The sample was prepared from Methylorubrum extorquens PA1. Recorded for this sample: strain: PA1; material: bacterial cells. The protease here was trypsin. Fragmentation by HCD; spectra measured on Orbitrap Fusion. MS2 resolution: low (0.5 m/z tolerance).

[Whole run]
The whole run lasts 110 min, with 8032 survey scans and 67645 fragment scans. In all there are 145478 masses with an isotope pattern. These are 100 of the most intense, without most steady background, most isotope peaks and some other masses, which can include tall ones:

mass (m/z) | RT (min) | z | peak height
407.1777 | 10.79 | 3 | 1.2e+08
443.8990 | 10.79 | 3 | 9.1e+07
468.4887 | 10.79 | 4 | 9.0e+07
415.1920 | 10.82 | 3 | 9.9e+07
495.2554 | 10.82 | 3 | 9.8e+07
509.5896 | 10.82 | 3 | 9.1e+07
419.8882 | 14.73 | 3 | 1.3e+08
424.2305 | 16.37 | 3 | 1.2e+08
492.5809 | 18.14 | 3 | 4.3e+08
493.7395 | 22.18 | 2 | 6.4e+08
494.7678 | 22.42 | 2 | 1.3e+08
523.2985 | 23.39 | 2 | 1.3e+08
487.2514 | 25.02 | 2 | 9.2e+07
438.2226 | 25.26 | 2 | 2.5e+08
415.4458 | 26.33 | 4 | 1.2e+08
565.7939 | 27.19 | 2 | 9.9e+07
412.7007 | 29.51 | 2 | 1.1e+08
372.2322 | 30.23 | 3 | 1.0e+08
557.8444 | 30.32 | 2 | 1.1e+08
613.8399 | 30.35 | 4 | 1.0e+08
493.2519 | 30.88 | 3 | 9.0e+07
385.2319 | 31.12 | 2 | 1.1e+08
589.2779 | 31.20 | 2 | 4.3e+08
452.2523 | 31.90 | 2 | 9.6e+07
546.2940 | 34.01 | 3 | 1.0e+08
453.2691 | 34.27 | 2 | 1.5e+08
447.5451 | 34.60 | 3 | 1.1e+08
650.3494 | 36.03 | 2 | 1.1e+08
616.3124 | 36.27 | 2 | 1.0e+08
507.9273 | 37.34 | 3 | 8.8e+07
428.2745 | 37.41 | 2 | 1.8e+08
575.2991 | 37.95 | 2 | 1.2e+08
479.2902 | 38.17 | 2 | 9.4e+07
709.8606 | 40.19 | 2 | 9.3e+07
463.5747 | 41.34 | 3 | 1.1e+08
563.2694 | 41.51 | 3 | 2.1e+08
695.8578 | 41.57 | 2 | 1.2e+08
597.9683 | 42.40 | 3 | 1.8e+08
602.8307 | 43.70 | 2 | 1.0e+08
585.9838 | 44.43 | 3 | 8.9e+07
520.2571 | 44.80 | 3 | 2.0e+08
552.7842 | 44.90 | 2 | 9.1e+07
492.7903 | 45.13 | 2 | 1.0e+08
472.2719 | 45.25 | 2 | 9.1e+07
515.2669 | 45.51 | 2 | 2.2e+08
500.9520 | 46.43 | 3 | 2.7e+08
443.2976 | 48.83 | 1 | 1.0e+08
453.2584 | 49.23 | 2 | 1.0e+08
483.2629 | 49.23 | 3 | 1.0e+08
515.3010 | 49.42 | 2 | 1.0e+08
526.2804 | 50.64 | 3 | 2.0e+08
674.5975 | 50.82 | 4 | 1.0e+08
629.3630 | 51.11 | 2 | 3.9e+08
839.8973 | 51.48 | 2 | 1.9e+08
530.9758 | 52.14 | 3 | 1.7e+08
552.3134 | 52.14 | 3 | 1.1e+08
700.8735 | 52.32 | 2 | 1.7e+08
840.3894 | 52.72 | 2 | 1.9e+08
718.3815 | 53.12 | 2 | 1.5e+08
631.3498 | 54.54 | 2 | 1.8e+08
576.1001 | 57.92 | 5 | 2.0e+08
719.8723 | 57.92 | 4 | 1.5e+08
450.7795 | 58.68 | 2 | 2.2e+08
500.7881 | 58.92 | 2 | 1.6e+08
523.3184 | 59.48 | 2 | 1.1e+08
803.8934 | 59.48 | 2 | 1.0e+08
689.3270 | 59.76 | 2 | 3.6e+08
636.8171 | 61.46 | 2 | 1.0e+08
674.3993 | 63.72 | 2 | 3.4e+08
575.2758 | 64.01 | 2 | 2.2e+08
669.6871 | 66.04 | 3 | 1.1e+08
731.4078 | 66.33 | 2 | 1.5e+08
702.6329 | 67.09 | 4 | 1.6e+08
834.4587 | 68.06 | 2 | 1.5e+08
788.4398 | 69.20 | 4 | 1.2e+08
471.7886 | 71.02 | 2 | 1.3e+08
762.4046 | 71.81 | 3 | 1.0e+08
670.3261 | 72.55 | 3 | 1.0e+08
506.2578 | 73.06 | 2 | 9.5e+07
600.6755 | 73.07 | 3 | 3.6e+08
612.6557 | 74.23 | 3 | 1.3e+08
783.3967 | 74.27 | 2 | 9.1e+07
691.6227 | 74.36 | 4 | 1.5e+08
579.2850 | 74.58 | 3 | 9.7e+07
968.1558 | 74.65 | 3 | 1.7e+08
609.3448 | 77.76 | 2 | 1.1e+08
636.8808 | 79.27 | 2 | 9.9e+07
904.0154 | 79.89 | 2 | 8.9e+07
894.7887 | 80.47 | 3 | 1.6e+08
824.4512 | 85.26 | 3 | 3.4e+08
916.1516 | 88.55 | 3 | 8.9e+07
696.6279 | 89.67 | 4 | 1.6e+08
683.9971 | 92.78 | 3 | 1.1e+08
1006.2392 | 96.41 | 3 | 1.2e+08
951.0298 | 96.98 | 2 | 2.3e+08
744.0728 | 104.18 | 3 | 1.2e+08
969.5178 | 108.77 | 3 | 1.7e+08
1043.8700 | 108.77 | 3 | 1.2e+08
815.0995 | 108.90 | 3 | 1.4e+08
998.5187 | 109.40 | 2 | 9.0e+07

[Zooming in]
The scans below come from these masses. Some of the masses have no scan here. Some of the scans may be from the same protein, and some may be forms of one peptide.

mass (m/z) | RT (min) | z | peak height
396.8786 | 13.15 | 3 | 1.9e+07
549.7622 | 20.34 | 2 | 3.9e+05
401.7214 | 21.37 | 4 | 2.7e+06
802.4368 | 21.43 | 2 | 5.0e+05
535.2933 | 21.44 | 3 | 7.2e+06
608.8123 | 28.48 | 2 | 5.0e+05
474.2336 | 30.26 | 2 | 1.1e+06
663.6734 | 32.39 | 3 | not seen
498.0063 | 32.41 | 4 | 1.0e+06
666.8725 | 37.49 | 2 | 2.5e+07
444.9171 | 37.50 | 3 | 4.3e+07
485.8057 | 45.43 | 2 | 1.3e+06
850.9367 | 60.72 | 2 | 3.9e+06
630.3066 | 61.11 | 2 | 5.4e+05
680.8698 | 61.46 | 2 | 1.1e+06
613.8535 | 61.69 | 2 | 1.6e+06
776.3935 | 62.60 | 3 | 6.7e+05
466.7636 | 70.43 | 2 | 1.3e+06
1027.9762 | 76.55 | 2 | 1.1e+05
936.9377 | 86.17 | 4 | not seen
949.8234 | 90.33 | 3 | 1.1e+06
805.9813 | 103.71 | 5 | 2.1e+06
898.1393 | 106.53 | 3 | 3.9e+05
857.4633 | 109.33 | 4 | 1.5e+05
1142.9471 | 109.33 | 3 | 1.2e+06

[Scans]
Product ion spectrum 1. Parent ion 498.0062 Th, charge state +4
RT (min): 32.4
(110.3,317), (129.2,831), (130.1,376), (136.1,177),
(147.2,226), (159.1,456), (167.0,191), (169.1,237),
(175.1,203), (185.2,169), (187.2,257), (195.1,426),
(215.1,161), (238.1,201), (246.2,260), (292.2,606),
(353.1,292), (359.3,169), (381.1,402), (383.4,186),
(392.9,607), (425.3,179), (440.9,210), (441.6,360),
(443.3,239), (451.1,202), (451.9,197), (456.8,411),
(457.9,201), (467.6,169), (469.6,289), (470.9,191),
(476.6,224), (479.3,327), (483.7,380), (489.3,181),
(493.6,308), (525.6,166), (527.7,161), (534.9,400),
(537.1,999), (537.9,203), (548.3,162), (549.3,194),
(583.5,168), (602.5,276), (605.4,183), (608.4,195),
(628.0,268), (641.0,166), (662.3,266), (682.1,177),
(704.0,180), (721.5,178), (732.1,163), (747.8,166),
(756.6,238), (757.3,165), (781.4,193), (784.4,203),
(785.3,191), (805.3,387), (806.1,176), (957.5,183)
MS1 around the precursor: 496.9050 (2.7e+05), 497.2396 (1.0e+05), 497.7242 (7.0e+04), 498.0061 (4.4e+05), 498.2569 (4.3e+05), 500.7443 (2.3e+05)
Peptide: DAGHPALKLEGDSDSHIVK, probability 99%
From: Putative sulfur acceptor protein sufE (TK0001_6011, A0A2N9AZ24, Methylorubrum extorquens)
What each peak is:
m/z 147.2: y1
m/z 246.2: y2
m/z 359.3: y3
m/z 583.5: y5
m/z 292.2: y5^2
m/z 957.5: y9
m/z 479.3: y9^2
m/z 756.6: y14^2
m/z 805.3: y15^2
m/z 187.2: b2
m/z 381.1: b4
m/z 549.3: b6
m/z 662.3: b7
m/z 704.0: b14^2
m/z 129.2: y1-H2O
m/z 169.1: b2-H2O
m/z 159.1: a2
m/z 443.3: b9-H2O^2 or y12^3
m/z 493.6: prec-H2O^4
m/z 110.3: H immonium

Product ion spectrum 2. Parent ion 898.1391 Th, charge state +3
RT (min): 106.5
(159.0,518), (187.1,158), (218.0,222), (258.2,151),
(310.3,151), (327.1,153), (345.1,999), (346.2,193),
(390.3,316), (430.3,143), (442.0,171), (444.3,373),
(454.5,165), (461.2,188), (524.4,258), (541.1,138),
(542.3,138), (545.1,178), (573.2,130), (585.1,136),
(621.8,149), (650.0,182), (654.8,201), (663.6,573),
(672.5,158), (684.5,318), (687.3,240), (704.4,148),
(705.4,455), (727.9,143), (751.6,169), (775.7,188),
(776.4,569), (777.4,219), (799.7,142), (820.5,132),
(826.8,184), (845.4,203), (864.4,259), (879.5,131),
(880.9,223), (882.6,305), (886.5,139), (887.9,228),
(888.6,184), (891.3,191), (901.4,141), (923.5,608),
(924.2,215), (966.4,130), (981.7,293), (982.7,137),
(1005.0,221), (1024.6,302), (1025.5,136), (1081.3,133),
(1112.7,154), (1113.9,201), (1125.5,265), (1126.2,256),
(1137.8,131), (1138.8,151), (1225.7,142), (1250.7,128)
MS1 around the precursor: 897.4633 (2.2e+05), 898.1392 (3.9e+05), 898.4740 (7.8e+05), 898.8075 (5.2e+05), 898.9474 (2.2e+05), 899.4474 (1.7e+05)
Peptide: SAWVPSEKPFLTVILTFADEAGGTR, probability 99%
From: SRPBCC family protein (KEC54_22905, A0AAX3WCJ0, Methylorubrum extorquens)
What each peak is:
m/z 390.3: y4
m/z 461.2: y5
m/z 705.4: y7
m/z 776.4: y8
m/z 923.5: y9
m/z 1024.6: y10
m/z 1125.5: y21^2
m/z 345.1: b3
m/z 444.3: b4
m/z 621.8: b11^2
m/z 672.5: b12^2
m/z 258.2: y2-H2O
m/z 327.1: b3-H2O
m/z 1225.7: b11-NH3
m/z 663.6: b12-H2O^2
m/z 1250.7: y12 or b24-H2O^2
m/z 777.4: y8+i
m/z 1025.5: y10+i

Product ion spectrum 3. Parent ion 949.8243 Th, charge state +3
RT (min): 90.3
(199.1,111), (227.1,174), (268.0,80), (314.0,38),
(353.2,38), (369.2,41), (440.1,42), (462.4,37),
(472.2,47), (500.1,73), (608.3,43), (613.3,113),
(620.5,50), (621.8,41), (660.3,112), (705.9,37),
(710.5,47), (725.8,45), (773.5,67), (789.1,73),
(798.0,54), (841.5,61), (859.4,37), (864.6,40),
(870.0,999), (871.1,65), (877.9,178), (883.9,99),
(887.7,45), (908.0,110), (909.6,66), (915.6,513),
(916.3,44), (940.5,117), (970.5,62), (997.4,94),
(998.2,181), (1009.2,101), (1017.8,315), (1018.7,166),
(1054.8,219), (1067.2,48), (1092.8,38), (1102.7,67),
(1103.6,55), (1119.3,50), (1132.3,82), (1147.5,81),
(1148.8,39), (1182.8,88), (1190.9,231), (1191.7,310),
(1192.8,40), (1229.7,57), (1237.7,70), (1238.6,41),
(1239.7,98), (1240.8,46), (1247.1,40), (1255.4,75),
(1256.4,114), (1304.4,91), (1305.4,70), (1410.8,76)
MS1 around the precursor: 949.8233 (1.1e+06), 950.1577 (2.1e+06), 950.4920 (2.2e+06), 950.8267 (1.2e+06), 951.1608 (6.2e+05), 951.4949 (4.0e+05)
Peptide: AGLPESGEIDLATIAGLHEAELPYGAPR, probability 90%
From: ATP phosphoribosyltransferase (hisG, A0A1P8QWN9, Methylorubrum extorquens)
What each peak is:
m/z 660.3: y6
m/z 773.5: y7
m/z 1102.7: y10
m/z 1239.7: y11
m/z 620.5: y11^2
m/z 883.9: y17^2
m/z 940.5: y18^2
m/z 997.4: y19^2
m/z 1147.5: y22^2
m/z 1190.9: y23^2
m/z 1255.4: y24^2
m/z 864.6: b18-H2O^2
m/z 1103.6: y10+i
m/z 1240.8: y11+i

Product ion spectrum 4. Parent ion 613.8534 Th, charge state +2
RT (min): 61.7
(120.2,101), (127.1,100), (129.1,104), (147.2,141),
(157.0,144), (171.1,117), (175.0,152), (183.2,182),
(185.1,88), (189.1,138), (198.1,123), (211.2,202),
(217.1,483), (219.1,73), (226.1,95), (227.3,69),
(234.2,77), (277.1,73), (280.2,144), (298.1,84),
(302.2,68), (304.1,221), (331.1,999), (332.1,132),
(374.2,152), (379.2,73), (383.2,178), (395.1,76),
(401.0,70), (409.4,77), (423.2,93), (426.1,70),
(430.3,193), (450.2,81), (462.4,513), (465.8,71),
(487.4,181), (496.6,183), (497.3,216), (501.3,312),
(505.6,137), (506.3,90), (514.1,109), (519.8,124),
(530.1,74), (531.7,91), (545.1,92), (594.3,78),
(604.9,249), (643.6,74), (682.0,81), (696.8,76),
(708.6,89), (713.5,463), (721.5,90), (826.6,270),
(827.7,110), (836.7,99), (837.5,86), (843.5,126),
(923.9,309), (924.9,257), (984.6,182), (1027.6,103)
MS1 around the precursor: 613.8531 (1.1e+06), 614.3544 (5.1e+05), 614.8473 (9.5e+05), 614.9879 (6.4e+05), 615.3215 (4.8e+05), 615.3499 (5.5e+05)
Peptide: TDSPLVLAVPSK, probability 99%
From: ATP phosphoribosyltransferase (hisG, A0A1P8QWN9, Methylorubrum extorquens)
What each peak is:
m/z 147.2: y1
m/z 234.2: y2
m/z 331.1: y3
m/z 430.3: y4
m/z 501.3: y5
m/z 713.5: y7
m/z 826.6: y8
m/z 923.9: y9
m/z 462.4: y9^2
m/z 217.1: b2
m/z 304.1: b3
m/z 401.0: b4
m/z 514.1: b5
m/z 129.1: y1-H2O
m/z 383.2: b4-H2O
m/z 189.1: a2
m/z 604.9: prec-H2O^2
m/z 827.7: y8+i

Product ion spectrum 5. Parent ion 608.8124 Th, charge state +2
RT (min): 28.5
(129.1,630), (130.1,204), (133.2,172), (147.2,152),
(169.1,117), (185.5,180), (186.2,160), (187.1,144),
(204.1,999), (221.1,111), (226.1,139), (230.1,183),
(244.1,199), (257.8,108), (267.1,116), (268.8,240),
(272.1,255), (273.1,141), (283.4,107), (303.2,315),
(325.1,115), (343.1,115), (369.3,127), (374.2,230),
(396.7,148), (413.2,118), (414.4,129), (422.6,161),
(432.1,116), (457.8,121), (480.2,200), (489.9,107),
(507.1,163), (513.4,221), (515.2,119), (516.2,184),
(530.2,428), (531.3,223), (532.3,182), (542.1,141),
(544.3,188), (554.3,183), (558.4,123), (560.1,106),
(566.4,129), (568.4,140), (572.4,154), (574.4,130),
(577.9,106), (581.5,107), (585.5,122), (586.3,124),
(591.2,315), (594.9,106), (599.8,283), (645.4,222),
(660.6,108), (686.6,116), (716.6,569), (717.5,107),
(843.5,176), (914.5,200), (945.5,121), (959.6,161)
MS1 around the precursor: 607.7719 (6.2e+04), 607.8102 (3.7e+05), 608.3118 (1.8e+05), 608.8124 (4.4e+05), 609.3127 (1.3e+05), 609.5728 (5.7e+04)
Peptide: [+27.9949]-TGADKAAAEAVGK, probability 85%
From: Large ribosomal subunit protein uL18 (rplR, A9W4S4, Methylorubrum extorquens)
What each peak is:
m/z 147.2: y1
m/z 204.1: y2
m/z 303.2: y3
m/z 374.2: y4
m/z 574.4: y6
m/z 645.4: y7
m/z 716.6: y8
m/z 959.6: y10
m/z 572.4: b6
m/z 843.5: b9
m/z 914.5: b10
m/z 129.1: y1-H2O
m/z 186.2: y2-H2O
m/z 169.1: b2-H2O
m/z 554.3: b6-H2O
m/z 230.1: a3
m/z 544.3: y12^2 or a6
m/z 599.8: prec-H2O^2
m/z 717.5: y8+i

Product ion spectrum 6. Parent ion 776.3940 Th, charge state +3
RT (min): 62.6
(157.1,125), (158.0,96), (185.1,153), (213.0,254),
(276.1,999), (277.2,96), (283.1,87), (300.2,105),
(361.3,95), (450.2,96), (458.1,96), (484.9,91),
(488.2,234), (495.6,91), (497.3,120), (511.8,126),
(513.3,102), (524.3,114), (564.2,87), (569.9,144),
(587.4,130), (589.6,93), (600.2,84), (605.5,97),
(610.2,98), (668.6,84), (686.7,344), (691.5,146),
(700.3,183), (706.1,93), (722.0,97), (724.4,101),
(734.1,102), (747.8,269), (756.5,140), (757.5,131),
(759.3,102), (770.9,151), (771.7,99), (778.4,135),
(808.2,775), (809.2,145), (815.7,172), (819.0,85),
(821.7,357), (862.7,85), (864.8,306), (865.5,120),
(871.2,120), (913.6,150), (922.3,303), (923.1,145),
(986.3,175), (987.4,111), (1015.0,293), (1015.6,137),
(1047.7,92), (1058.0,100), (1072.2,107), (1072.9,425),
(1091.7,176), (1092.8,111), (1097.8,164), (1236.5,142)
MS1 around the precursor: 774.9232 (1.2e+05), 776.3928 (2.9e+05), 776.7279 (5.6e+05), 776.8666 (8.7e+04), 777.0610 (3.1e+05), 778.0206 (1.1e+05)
Peptide: SPDGQDLPNRGVYLEVVPDTR, probability 99%
From: SRPBCC family protein (KEC54_22905, A0AAX3WCJ0, Methylorubrum extorquens)
What each peak is:
m/z 276.1: y2
m/z 488.2: y4
m/z 587.4: y5
m/z 686.7: y6
m/z 1091.7: y9
m/z 759.3: y13^2
m/z 808.2: y14^2
m/z 864.8: y15^2
m/z 922.3: y16^2
m/z 986.3: y17^2
m/z 1015.0: y18^2
m/z 1072.2: y19^2
m/z 185.1: b2
m/z 300.2: b3
m/z 600.2: b6
m/z 1236.5: b12
m/z 700.3: b13^2
m/z 821.7: b15^2
m/z 871.2: b16^2
m/z 691.5: b13-H2O^2
m/z 157.1: a2 or y1-H2O
m/z 1092.8: y9+i

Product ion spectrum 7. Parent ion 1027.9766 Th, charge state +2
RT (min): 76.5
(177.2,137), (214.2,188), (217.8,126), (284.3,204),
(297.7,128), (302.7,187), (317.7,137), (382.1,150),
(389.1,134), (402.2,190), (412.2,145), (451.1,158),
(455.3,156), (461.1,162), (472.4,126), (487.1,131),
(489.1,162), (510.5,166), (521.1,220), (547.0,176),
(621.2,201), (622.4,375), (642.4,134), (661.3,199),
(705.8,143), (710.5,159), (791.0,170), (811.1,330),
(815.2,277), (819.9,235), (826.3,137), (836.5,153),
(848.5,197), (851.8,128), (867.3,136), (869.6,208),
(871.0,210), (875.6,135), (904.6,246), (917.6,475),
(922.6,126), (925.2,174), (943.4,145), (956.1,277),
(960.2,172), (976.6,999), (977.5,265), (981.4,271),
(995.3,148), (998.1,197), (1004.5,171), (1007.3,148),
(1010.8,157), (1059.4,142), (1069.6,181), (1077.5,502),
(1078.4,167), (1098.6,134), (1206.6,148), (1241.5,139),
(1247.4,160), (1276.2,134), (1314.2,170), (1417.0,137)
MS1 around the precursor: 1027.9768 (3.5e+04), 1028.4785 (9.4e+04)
Peptide: VLGFGC[+57.0215]TNETPSGLTWC[+57.0215]R, probability 90%
From: SH3 domain-containing protein (KEC54_26075, A0AAX3WE22, Methylorubrum extorquens)
What each peak is:
m/z 521.1: y3
m/z 622.4: y4
m/z 976.6: y8
m/z 1077.5: y9
m/z 1206.6: y10
m/z 819.9: y14^2
m/z 811.1: y14-H2O^2
m/z 977.5: y8+i
m/z 1078.4: y9+i

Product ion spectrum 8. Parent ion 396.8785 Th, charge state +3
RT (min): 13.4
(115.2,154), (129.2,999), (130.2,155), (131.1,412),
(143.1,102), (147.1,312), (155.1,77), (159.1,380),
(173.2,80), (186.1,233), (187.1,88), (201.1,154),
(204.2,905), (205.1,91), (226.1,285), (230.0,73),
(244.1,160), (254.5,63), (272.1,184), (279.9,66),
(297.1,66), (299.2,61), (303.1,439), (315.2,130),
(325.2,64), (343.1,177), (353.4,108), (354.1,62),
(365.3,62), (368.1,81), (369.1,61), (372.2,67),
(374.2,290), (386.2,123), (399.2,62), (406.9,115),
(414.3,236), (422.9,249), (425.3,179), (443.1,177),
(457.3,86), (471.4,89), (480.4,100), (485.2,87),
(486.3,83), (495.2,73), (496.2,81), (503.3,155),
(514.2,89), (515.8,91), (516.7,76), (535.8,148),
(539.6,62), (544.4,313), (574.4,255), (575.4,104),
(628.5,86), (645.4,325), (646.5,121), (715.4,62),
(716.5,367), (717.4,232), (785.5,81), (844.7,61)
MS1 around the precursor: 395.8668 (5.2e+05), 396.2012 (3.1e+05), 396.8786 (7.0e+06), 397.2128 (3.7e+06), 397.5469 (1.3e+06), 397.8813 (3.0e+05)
Compared with scan 5, this peptide measures about 28.00 Da lighter. Recurring here: that scan's y1, y2, y3, y4, y6, y7 and y8.
Peptide: TGADKAAAEAVGK, probability 99%
From: Large ribosomal subunit protein uL18 (rplR, A9W4S4, Methylorubrum extorquens)
What each peak is:
m/z 147.1: y1
m/z 204.2: y2
m/z 303.1: y3
m/z 374.2: y4
m/z 503.3: y5
m/z 574.4: y6
m/z 645.4: y7
m/z 716.5: y8
m/z 422.9: y9^2
m/z 480.4: y10^2
m/z 515.8: y11^2
m/z 544.4: y12^2
m/z 159.1: b2
m/z 230.0: b3
m/z 129.2: y1-H2O
m/z 471.4: y10-H2O^2
m/z 299.2: b7-H2O^2
m/z 399.2: b9-H2O^2
m/z 131.1: a2
m/z 575.4: y6+i
m/z 646.5: y7+i

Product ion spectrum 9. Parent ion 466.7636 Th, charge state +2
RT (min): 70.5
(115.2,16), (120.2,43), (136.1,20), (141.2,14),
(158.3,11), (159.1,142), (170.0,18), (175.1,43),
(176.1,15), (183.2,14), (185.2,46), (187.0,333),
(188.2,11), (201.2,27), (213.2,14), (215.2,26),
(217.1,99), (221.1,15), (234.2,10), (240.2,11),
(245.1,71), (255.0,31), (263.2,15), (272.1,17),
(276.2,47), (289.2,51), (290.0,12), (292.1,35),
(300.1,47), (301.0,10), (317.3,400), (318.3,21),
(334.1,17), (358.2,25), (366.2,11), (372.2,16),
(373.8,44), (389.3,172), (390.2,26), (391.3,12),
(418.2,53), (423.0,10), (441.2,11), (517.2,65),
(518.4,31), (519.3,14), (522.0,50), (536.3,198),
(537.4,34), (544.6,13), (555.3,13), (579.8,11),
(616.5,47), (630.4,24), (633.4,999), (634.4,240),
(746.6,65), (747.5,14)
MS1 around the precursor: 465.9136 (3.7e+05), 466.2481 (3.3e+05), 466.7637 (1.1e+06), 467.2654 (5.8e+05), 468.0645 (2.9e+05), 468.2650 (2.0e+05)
Peptide: DALPFLTR, probability 99%
From: Universal stress protein (KEC54_19240, A0AAX3WF04, Methylorubrum extorquens)
What each peak is:
m/z 175.1: y1
m/z 276.2: y2
m/z 389.3: y3
m/z 536.3: y4
m/z 633.4: y5
m/z 317.3: y5^2
m/z 373.8: y6^2
m/z 187.0: b2
m/z 300.1: b3
m/z 159.1: a2
m/z 120.2: F immonium
m/z 390.2: y3+i
m/z 537.4: y4+i
m/z 634.4: y5+i

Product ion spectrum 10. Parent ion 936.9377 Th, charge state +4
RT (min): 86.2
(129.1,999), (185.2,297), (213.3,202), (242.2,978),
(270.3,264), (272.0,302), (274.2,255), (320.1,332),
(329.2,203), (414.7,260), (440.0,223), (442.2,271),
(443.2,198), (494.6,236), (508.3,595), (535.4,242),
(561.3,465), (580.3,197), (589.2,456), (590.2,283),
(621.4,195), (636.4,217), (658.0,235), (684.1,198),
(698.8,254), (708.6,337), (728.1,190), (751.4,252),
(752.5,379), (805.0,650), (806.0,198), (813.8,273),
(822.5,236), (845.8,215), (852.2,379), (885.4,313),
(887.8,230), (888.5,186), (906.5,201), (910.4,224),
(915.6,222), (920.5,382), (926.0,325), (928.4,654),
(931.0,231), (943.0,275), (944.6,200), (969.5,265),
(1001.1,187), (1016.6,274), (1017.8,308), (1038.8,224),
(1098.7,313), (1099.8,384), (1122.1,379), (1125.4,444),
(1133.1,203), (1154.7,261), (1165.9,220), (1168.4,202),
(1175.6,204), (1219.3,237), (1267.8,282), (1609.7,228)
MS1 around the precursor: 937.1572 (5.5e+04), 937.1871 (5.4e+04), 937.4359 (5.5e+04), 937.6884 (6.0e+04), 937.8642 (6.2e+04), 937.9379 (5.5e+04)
Peptide: no peptide assigned

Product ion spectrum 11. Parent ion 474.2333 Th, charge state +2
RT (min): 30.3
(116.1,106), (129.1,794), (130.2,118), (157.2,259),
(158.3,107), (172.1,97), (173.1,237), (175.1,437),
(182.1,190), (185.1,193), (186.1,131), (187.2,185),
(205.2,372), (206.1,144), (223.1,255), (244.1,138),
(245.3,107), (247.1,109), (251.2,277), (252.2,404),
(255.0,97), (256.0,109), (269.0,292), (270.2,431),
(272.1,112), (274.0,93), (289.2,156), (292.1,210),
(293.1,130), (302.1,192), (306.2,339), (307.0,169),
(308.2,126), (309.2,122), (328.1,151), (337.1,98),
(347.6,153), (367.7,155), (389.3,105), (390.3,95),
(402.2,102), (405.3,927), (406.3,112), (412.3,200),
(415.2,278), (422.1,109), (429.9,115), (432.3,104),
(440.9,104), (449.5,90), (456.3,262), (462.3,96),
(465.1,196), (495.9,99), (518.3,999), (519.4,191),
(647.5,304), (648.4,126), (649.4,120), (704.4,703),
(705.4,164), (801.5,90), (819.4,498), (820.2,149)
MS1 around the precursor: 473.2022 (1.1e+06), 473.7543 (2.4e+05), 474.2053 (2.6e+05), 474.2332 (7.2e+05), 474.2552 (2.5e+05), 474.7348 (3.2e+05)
Peptide: GADGEIVMR, probability 99%
From: ATP phosphoribosyltransferase (hisG, A0A1P8QWN9, Methylorubrum extorquens)
What each peak is:
m/z 175.1: y1
m/z 306.2: y2
m/z 405.3: y3
m/z 518.3: y4
m/z 647.5: y5
m/z 704.4: y6
m/z 819.4: y7
m/z 129.1: b2
m/z 244.1: b3
m/z 157.2: y1-H2O
m/z 289.2: y2-NH3
m/z 412.3: b5-H2O
m/z 406.3: y3+i
m/z 519.4: y4+i
m/z 648.4: y5+i
m/z 705.4: y6+i
m/z 820.2: y7+i

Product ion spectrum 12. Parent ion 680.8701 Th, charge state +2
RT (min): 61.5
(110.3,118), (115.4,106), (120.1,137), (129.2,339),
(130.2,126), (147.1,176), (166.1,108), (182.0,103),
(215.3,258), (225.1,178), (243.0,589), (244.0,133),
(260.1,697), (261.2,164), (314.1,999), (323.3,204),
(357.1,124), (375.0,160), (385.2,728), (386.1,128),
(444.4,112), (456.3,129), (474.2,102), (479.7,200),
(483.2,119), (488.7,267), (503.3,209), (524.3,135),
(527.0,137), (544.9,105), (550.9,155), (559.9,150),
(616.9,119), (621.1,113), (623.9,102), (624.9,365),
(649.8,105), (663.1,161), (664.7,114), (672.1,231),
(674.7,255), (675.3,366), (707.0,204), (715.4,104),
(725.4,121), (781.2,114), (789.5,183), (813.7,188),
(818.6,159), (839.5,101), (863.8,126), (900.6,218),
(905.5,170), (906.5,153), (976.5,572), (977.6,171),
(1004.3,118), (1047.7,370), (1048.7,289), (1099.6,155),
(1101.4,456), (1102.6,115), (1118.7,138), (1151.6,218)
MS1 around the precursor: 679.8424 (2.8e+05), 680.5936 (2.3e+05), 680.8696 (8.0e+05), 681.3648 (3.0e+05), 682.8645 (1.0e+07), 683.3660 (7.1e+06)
Peptide: [+27.9949]-TLAAASSLDKDLK, probability 90%
From: Large ribosomal subunit protein uL18 (rplR, A9W4S4, Methylorubrum extorquens)
What each peak is:
m/z 147.1: y1
m/z 260.1: y2
m/z 375.0: y3
m/z 503.3: y4
m/z 905.5: y8
m/z 976.5: y9
m/z 488.7: y9^2
m/z 1047.7: y10
m/z 524.3: y10^2
m/z 559.9: y11^2
m/z 243.0: b2
m/z 314.1: b3
m/z 385.2: b4
m/z 456.3: b5
m/z 1101.4: b11
m/z 129.2: y1-H2O
m/z 225.1: b2-H2O
m/z 715.4: a8
m/z 672.1: prec-H2O^2
m/z 386.1: b4+i
m/z 977.6: y9+i
m/z 1048.7: y10+i
m/z 1102.6: b11+i

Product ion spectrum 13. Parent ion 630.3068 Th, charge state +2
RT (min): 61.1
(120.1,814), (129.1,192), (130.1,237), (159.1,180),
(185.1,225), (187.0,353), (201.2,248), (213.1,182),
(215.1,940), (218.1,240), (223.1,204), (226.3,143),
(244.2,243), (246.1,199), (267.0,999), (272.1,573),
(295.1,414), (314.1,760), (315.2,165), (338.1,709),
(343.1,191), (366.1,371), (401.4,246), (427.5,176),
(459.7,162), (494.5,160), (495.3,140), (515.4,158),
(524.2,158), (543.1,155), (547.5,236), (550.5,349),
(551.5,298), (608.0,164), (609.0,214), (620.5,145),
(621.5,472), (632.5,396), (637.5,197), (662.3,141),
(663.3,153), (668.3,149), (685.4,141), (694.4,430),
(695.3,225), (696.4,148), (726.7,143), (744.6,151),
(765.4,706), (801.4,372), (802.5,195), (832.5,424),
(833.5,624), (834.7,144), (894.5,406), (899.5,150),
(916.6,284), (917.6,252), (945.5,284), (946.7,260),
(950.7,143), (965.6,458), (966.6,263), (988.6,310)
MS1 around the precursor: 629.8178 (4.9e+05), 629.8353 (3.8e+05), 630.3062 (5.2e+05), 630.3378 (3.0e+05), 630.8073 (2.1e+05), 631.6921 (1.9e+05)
Peptide: FFAEAGIADYR, probability 99%
From: ATP phosphoribosyltransferase (hisG, A0A1P8QWN9, Methylorubrum extorquens)
What each peak is:
m/z 524.2: y4
m/z 637.5: y5
m/z 694.4: y6
m/z 765.4: y7
m/z 894.5: y8
m/z 965.6: y9
m/z 295.1: b2
m/z 366.1: b3
m/z 267.0: a2
m/z 338.1: y2 or a3
m/z 621.5: prec-H2O^2
m/z 695.3: y6+i
m/z 966.6: y9+i

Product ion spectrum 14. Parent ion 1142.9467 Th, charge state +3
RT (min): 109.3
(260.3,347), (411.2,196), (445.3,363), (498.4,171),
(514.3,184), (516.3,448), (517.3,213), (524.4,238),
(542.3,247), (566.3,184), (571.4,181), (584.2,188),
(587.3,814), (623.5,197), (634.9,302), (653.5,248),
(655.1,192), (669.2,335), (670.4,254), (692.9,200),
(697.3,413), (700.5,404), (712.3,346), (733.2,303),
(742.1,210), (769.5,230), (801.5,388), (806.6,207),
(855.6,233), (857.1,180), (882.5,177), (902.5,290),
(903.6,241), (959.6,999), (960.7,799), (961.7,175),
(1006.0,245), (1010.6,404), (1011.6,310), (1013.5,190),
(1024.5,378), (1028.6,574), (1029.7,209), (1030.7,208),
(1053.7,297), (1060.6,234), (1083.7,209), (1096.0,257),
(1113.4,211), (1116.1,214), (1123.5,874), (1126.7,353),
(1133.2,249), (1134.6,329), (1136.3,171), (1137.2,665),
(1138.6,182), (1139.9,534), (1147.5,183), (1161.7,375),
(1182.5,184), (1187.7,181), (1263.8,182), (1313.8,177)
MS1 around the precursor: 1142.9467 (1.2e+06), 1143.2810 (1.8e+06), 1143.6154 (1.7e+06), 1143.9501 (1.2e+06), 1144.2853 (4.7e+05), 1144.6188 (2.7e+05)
Peptide: IVESLGATEGAPAAGSAEIIVDITTTGTTLAANALK, probability 90%
From: ATP phosphoribosyltransferase (hisG, A0A1P8QWN9, Methylorubrum extorquens)
What each peak is:
m/z 260.3: y2
m/z 445.3: y4
m/z 516.3: y5
m/z 587.3: y6
m/z 700.5: y7
m/z 801.5: y8
m/z 902.5: y9
m/z 959.6: y10
m/z 1060.6: y11
m/z 1161.7: y12
m/z 1116.1: y23^2
m/z 542.3: b5
m/z 1028.6: b11
m/z 742.1: b17^2
m/z 806.6: b18^2
m/z 1313.8: b28^2
m/z 498.4: y5-H2O
m/z 411.2: b4-H2O
m/z 524.4: b5-H2O
m/z 882.5: b9-H2O
m/z 1010.6: b11-H2O
m/z 571.4: a6
m/z 1137.2: prec-H2O^3
m/z 1011.6: b11-H2O+i
m/z 1029.7: b11+i

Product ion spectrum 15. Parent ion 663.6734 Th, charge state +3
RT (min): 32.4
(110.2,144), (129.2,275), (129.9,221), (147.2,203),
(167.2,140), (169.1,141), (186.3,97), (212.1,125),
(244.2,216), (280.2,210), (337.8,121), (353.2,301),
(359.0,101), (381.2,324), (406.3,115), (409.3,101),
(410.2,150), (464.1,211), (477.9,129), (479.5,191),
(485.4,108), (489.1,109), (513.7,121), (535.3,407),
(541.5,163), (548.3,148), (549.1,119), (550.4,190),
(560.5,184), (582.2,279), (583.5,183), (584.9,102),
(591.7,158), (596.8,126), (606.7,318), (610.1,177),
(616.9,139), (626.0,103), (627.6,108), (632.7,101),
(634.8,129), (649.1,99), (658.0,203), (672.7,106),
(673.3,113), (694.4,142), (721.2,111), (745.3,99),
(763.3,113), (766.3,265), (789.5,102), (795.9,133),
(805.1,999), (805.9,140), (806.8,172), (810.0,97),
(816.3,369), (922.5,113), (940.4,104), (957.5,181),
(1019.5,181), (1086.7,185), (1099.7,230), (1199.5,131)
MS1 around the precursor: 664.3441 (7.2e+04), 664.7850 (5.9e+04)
The same neutral mass as scan 1, in a different charge state and at about the same time. Recurring here: scan 1's b4, y1, y5, y9, y9^2 and y15^2.
Peptide: DAGHPALKLEGDSDSHIVK, probability 99%
From: Putative sulfur acceptor protein sufE (TK0001_6011, A0A2N9AZ24, Methylorubrum extorquens)
What each peak is:
m/z 147.2: y1
m/z 583.5: y5
m/z 957.5: y9
m/z 479.5: y9^2
m/z 1086.7: y10
m/z 1199.5: y11
m/z 721.2: y13^2
m/z 805.1: y15^2
m/z 244.2: b3
m/z 381.2: b4
m/z 816.3: b16^2
m/z 129.2: y1-H2O
m/z 169.1: b2-H2O
m/z 353.2: a4
m/z 658.0: prec-H2O^3
m/z 110.2: H immonium

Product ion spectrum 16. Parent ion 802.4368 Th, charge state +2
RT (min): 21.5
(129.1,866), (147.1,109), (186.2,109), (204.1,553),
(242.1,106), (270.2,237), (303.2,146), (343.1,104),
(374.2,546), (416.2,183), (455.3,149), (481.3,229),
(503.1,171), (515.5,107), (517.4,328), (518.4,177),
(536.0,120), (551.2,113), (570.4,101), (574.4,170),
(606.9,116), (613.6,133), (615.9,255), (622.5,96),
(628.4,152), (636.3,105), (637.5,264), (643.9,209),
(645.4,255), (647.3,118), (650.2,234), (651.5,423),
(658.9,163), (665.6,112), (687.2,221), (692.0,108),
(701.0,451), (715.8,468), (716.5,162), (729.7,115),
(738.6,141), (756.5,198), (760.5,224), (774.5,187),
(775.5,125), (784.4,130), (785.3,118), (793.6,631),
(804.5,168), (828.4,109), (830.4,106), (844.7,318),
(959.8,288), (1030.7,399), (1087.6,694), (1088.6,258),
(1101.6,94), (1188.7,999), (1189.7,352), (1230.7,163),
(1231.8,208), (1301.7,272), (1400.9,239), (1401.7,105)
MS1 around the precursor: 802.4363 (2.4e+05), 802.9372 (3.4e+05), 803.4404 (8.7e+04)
Compared with scan 8, this peptide measures about 415.25 Da heavier. Recurring here: that scan's y2, y3 and y4.
Peptide: SSLKTGADKAAAEAVGK, probability 99%
From: Large ribosomal subunit protein uL18 (rplR, A9W4S4, Methylorubrum extorquens)
What each peak is:
m/z 204.1: y2
m/z 303.2: y3
m/z 374.2: y4
m/z 844.7: y9
m/z 1030.7: y11
m/z 1087.6: y12
m/z 1188.7: y13
m/z 658.9: y14^2
m/z 715.8: y15^2
m/z 416.2: b4
m/z 517.4: b5
m/z 760.5: b8
m/z 1101.6: b12
m/z 1230.7: b13
m/z 1301.7: b14
m/z 651.5: b14^2
m/z 1400.9: b15
m/z 701.0: b15^2
m/z 729.7: b16^2
m/z 129.1: y1-H2O
m/z 186.2: y2-H2O
m/z 270.2: b3-H2O
m/z 147.1: y1 or a2
m/z 574.4: y6 or b6
m/z 628.4: b7-NH3 or y7-NH3
m/z 645.4: y7 or b7
m/z 959.8: y10 or b10
m/z 793.6: prec-H2O^2
m/z 1088.6: y12+i
m/z 1189.7: y13+i
m/z 1401.7: b15+i

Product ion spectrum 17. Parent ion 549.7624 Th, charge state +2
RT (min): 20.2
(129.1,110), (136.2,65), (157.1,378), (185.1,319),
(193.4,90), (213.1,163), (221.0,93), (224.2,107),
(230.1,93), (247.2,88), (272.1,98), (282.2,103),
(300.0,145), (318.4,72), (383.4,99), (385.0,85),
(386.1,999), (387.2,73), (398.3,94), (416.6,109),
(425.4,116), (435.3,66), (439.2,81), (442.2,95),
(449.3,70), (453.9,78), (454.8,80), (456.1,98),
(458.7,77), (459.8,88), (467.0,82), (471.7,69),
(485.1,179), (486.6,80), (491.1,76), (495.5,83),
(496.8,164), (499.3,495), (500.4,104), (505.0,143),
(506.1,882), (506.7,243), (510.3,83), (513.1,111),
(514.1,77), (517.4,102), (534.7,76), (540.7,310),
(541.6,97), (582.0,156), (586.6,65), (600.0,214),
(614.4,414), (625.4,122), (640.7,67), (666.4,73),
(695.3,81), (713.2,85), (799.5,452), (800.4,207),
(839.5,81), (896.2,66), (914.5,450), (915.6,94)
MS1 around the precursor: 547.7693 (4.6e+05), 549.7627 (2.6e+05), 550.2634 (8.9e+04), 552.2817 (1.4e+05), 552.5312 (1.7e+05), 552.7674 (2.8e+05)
Against scan 6, this peptide measures about 1228.65 Da lighter. The peaks in common include that scan's b2, b3 and b6.
Peptide: SPDGQDLPNR, probability 99%
From: SRPBCC family protein (KEC54_22905, A0AAX3WCJ0, Methylorubrum extorquens)
What each peak is:
m/z 386.1: y3
m/z 499.3: y4
m/z 614.4: y5
m/z 799.5: y7
m/z 914.5: y8
m/z 506.1: y9^2
m/z 185.1: b2
m/z 300.0: b3
m/z 485.1: b5
m/z 600.0: b6
m/z 713.2: b7
m/z 282.2: b3-H2O
m/z 695.3: b7-H2O
m/z 157.1: a2
m/z 272.1: a3 or y2-NH3
m/z 540.7: prec-H2O^2
m/z 387.2: y3+i
m/z 500.4: y4+i
m/z 800.4: y7+i
m/z 915.6: y8+i

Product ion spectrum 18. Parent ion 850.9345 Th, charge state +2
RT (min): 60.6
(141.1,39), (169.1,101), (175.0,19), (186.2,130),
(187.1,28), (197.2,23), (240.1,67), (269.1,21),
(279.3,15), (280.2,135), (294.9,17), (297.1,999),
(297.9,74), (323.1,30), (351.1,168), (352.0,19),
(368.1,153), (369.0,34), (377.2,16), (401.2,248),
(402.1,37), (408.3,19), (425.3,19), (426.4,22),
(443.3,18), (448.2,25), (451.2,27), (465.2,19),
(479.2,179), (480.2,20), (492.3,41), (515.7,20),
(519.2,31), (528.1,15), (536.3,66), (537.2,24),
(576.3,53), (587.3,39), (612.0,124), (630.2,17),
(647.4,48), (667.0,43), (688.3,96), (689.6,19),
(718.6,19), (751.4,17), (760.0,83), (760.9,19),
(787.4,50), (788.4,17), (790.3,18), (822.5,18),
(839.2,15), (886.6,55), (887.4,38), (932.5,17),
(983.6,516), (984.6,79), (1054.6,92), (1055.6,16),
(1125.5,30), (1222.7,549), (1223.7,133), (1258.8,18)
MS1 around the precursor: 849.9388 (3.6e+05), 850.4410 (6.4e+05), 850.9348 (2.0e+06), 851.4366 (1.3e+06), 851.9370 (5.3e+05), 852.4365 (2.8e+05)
Peptide: [+43.0058]-RAHAVFEEAAGTRSR, probability 85%
From: Universal stress protein (KEC54_19240, A0AAX3WF04, Methylorubrum extorquens)
What each peak is:
m/z 576.3: y5
m/z 647.4: y6
m/z 1222.7: y11
m/z 612.0: y11^2
m/z 479.2: b4
m/z 983.6: b8
m/z 492.3: b8^2
m/z 1054.6: b9
m/z 1125.5: b10
m/z 401.2: y3-NH3
m/z 351.1: y7-H2O^2
m/z 451.2: a4
m/z 402.1: y3-NH3+i
m/z 480.2: b4+i
m/z 984.6: b8+i
m/z 1055.6: b9+i
m/z 1223.7: y11+i

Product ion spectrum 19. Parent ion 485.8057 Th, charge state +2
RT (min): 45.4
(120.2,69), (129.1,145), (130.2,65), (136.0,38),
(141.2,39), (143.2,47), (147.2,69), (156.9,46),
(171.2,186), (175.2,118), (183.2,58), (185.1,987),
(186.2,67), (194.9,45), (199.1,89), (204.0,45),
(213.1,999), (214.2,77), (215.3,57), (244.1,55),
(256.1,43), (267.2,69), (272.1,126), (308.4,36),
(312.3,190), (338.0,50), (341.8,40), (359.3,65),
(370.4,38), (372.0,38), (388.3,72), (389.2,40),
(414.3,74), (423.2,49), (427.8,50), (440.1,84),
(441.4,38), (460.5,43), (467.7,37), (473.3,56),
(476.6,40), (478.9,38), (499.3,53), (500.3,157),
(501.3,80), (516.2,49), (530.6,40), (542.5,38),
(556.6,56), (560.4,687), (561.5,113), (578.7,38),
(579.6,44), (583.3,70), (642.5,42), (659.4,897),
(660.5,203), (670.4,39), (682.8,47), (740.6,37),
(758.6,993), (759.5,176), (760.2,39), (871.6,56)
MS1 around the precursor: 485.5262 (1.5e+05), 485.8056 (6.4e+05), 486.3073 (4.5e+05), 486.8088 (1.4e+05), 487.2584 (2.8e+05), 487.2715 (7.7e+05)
Peptide: VLVVSNALR, probability 99%
From: Lipoprotein (BK022_09385, A0A1S1P1J2, Methylorubrum extorquens)
What each peak is:
m/z 175.2: y1
m/z 359.3: y3
m/z 473.3: y4
m/z 560.4: y5
m/z 659.4: y6
m/z 758.6: y7
m/z 871.6: y8
m/z 213.1: b2
m/z 312.3: b3
m/z 642.5: y6-NH3
m/z 185.1: a2
m/z 561.5: y5+i
m/z 660.5: y6+i
m/z 759.5: y7+i

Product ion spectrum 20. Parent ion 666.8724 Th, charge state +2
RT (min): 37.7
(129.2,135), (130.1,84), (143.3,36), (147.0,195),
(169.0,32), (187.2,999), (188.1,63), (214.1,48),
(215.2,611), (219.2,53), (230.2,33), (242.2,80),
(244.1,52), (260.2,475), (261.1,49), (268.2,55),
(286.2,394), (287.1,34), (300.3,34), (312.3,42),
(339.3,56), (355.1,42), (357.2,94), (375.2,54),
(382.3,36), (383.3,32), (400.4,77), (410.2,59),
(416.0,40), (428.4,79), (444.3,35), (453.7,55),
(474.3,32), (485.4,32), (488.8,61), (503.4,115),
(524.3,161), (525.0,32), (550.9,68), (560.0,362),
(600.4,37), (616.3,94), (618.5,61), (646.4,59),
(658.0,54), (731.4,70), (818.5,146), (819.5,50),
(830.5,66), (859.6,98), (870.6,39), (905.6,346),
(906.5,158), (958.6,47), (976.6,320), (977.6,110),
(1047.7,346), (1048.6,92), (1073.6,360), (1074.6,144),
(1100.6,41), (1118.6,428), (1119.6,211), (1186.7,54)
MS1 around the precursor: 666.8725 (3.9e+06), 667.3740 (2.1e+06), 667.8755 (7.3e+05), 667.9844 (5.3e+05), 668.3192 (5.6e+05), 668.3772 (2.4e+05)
Relative to scan 12, the neutral mass is about 28.00 Da lighter. The peaks in common include scan 12's y3, y4, y8, y9, y9^2, y10, y10^2 and y11^2. Shifted by that mass: that scan's b2 to 215.2, b3 to 286.2, b4 to 357.2, b5 to 428.4, b11 to 1073.6.
Peptide: TLAAASSLDKDLK, probability 99%
From: Large ribosomal subunit protein uL18 (rplR, A9W4S4, Methylorubrum extorquens)
What each peak is:
m/z 147.0: y1
m/z 260.2: y2
m/z 375.2: y3
m/z 503.4: y4
m/z 618.5: y5
m/z 731.4: y6
m/z 818.5: y7
m/z 905.6: y8
m/z 976.6: y9
m/z 488.8: y9^2
m/z 1047.7: y10
m/z 524.3: y10^2
m/z 1118.6: y11
m/z 560.0: y11^2
m/z 616.3: y12^2
m/z 215.2: b2
m/z 286.2: b3
m/z 357.2: b4
m/z 428.4: b5
m/z 830.5: b9
m/z 1073.6: b11
m/z 1186.7: b12
m/z 129.2: y1-H2O
m/z 242.2: y2-H2O
m/z 485.4: y4-H2O
m/z 600.4: y5-H2O
m/z 1100.6: y11-H2O
m/z 268.2: b3-H2O
m/z 339.3: b4-H2O
m/z 410.2: b5-H2O
m/z 187.2: a2
m/z 400.4: a5
m/z 658.0: prec-H2O^2
m/z 819.5: y7+i
m/z 906.5: y8+i
m/z 977.6: y9+i
m/z 1048.6: y10+i
m/z 1074.6: b11+i
m/z 1119.6: y11+i

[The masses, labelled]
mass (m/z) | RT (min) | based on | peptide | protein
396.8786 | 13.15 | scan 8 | TGADKAAAEAVGK | rplR
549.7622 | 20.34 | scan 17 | SPDGQDLPNR | SRPBCC family protein (A0AAX3WCJ0)
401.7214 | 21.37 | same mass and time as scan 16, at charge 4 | SSLKTGADKAAAEAVGK | rplR
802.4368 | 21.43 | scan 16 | SSLKTGADKAAAEAVGK | rplR
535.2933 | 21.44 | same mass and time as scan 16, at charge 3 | SSLKTGADKAAAEAVGK | rplR
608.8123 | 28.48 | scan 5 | [+27.9949]-TGADKAAAEAVGK | rplR
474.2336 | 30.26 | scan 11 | GADGEIVMR | hisG
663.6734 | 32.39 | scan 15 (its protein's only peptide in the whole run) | DAGHPALKLEGDSDSHIVK | Putative sulfur acceptor protein sufE (A0A2N9AZ24) (rests on one peptide)
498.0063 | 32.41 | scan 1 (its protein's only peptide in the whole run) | DAGHPALKLEGDSDSHIVK | Putative sulfur acceptor protein sufE (A0A2N9AZ24) (rests on one peptide)
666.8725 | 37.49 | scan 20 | TLAAASSLDKDLK | rplR
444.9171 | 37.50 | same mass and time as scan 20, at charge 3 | TLAAASSLDKDLK | rplR
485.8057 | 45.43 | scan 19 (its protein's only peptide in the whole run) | VLVVSNALR | Lipoprotein (A0A1S1P1J2) (rests on one peptide)
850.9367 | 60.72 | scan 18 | [+43.0058]-RAHAVFEEAAGTRSR | Universal stress protein (A0AAX3WF04)
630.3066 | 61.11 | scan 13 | FFAEAGIADYR | hisG
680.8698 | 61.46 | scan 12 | [+27.9949]-TLAAASSLDKDLK | rplR
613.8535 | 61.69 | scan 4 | TDSPLVLAVPSK | hisG
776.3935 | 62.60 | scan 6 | SPDGQDLPNRGVYLEVVPDTR | SRPBCC family protein (A0AAX3WCJ0)
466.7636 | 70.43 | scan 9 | DALPFLTR | Universal stress protein (A0AAX3WF04)
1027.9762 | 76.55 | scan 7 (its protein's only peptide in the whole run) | VLGFGC[+57.0215]TNETPSGLTWC[+57.0215]R | SH3 domain-containing protein (A0AAX3WE22) (rests on one peptide)
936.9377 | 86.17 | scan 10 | not assigned | -
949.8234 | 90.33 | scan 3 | AGLPESGEIDLATIAGLHEAELPYGAPR | hisG
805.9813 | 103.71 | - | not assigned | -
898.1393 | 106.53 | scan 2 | SAWVPSEKPFLTVILTFADEAGGTR | SRPBCC family protein (A0AAX3WCJ0)
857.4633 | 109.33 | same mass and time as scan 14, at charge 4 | IVESLGATEGAPAAGSAEIIVDITTTGTTLAANALK | hisG
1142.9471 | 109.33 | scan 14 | IVESLGATEGAPAAGSAEIIVDITTTGTTLAANALK | hisG

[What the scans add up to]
- Scans 2, 6 and 17: 3 peptides of SRPBCC family protein (KEC54_22905, A0AAX3WCJ0, Methylorubrum extorquens). These scans cover residues 63-83 and 92-116 of its 155 residues.
- Scans 3, 4, 11, 13 and 14: 5 peptides of ATP phosphoribosyltransferase (hisG, A0A1P8QWN9, Methylorubrum extorquens). These scans cover residues 2-13, 148-194 and 245-281 of its 325 residues.
- Scans 5, 8, 12, 16 and 20: 3 peptides of Large ribosomal subunit protein uL18 (rplR, A9W4S4, Methylorubrum extorquens). These scans cover residues 50-79 of its 120 residues.
- Scans 9 and 18: 2 peptides of Universal stress protein (KEC54_19240, A0AAX3WF04, Methylorubrum extorquens). These scans cover residues 72-86 and 169-176 of its 270 residues.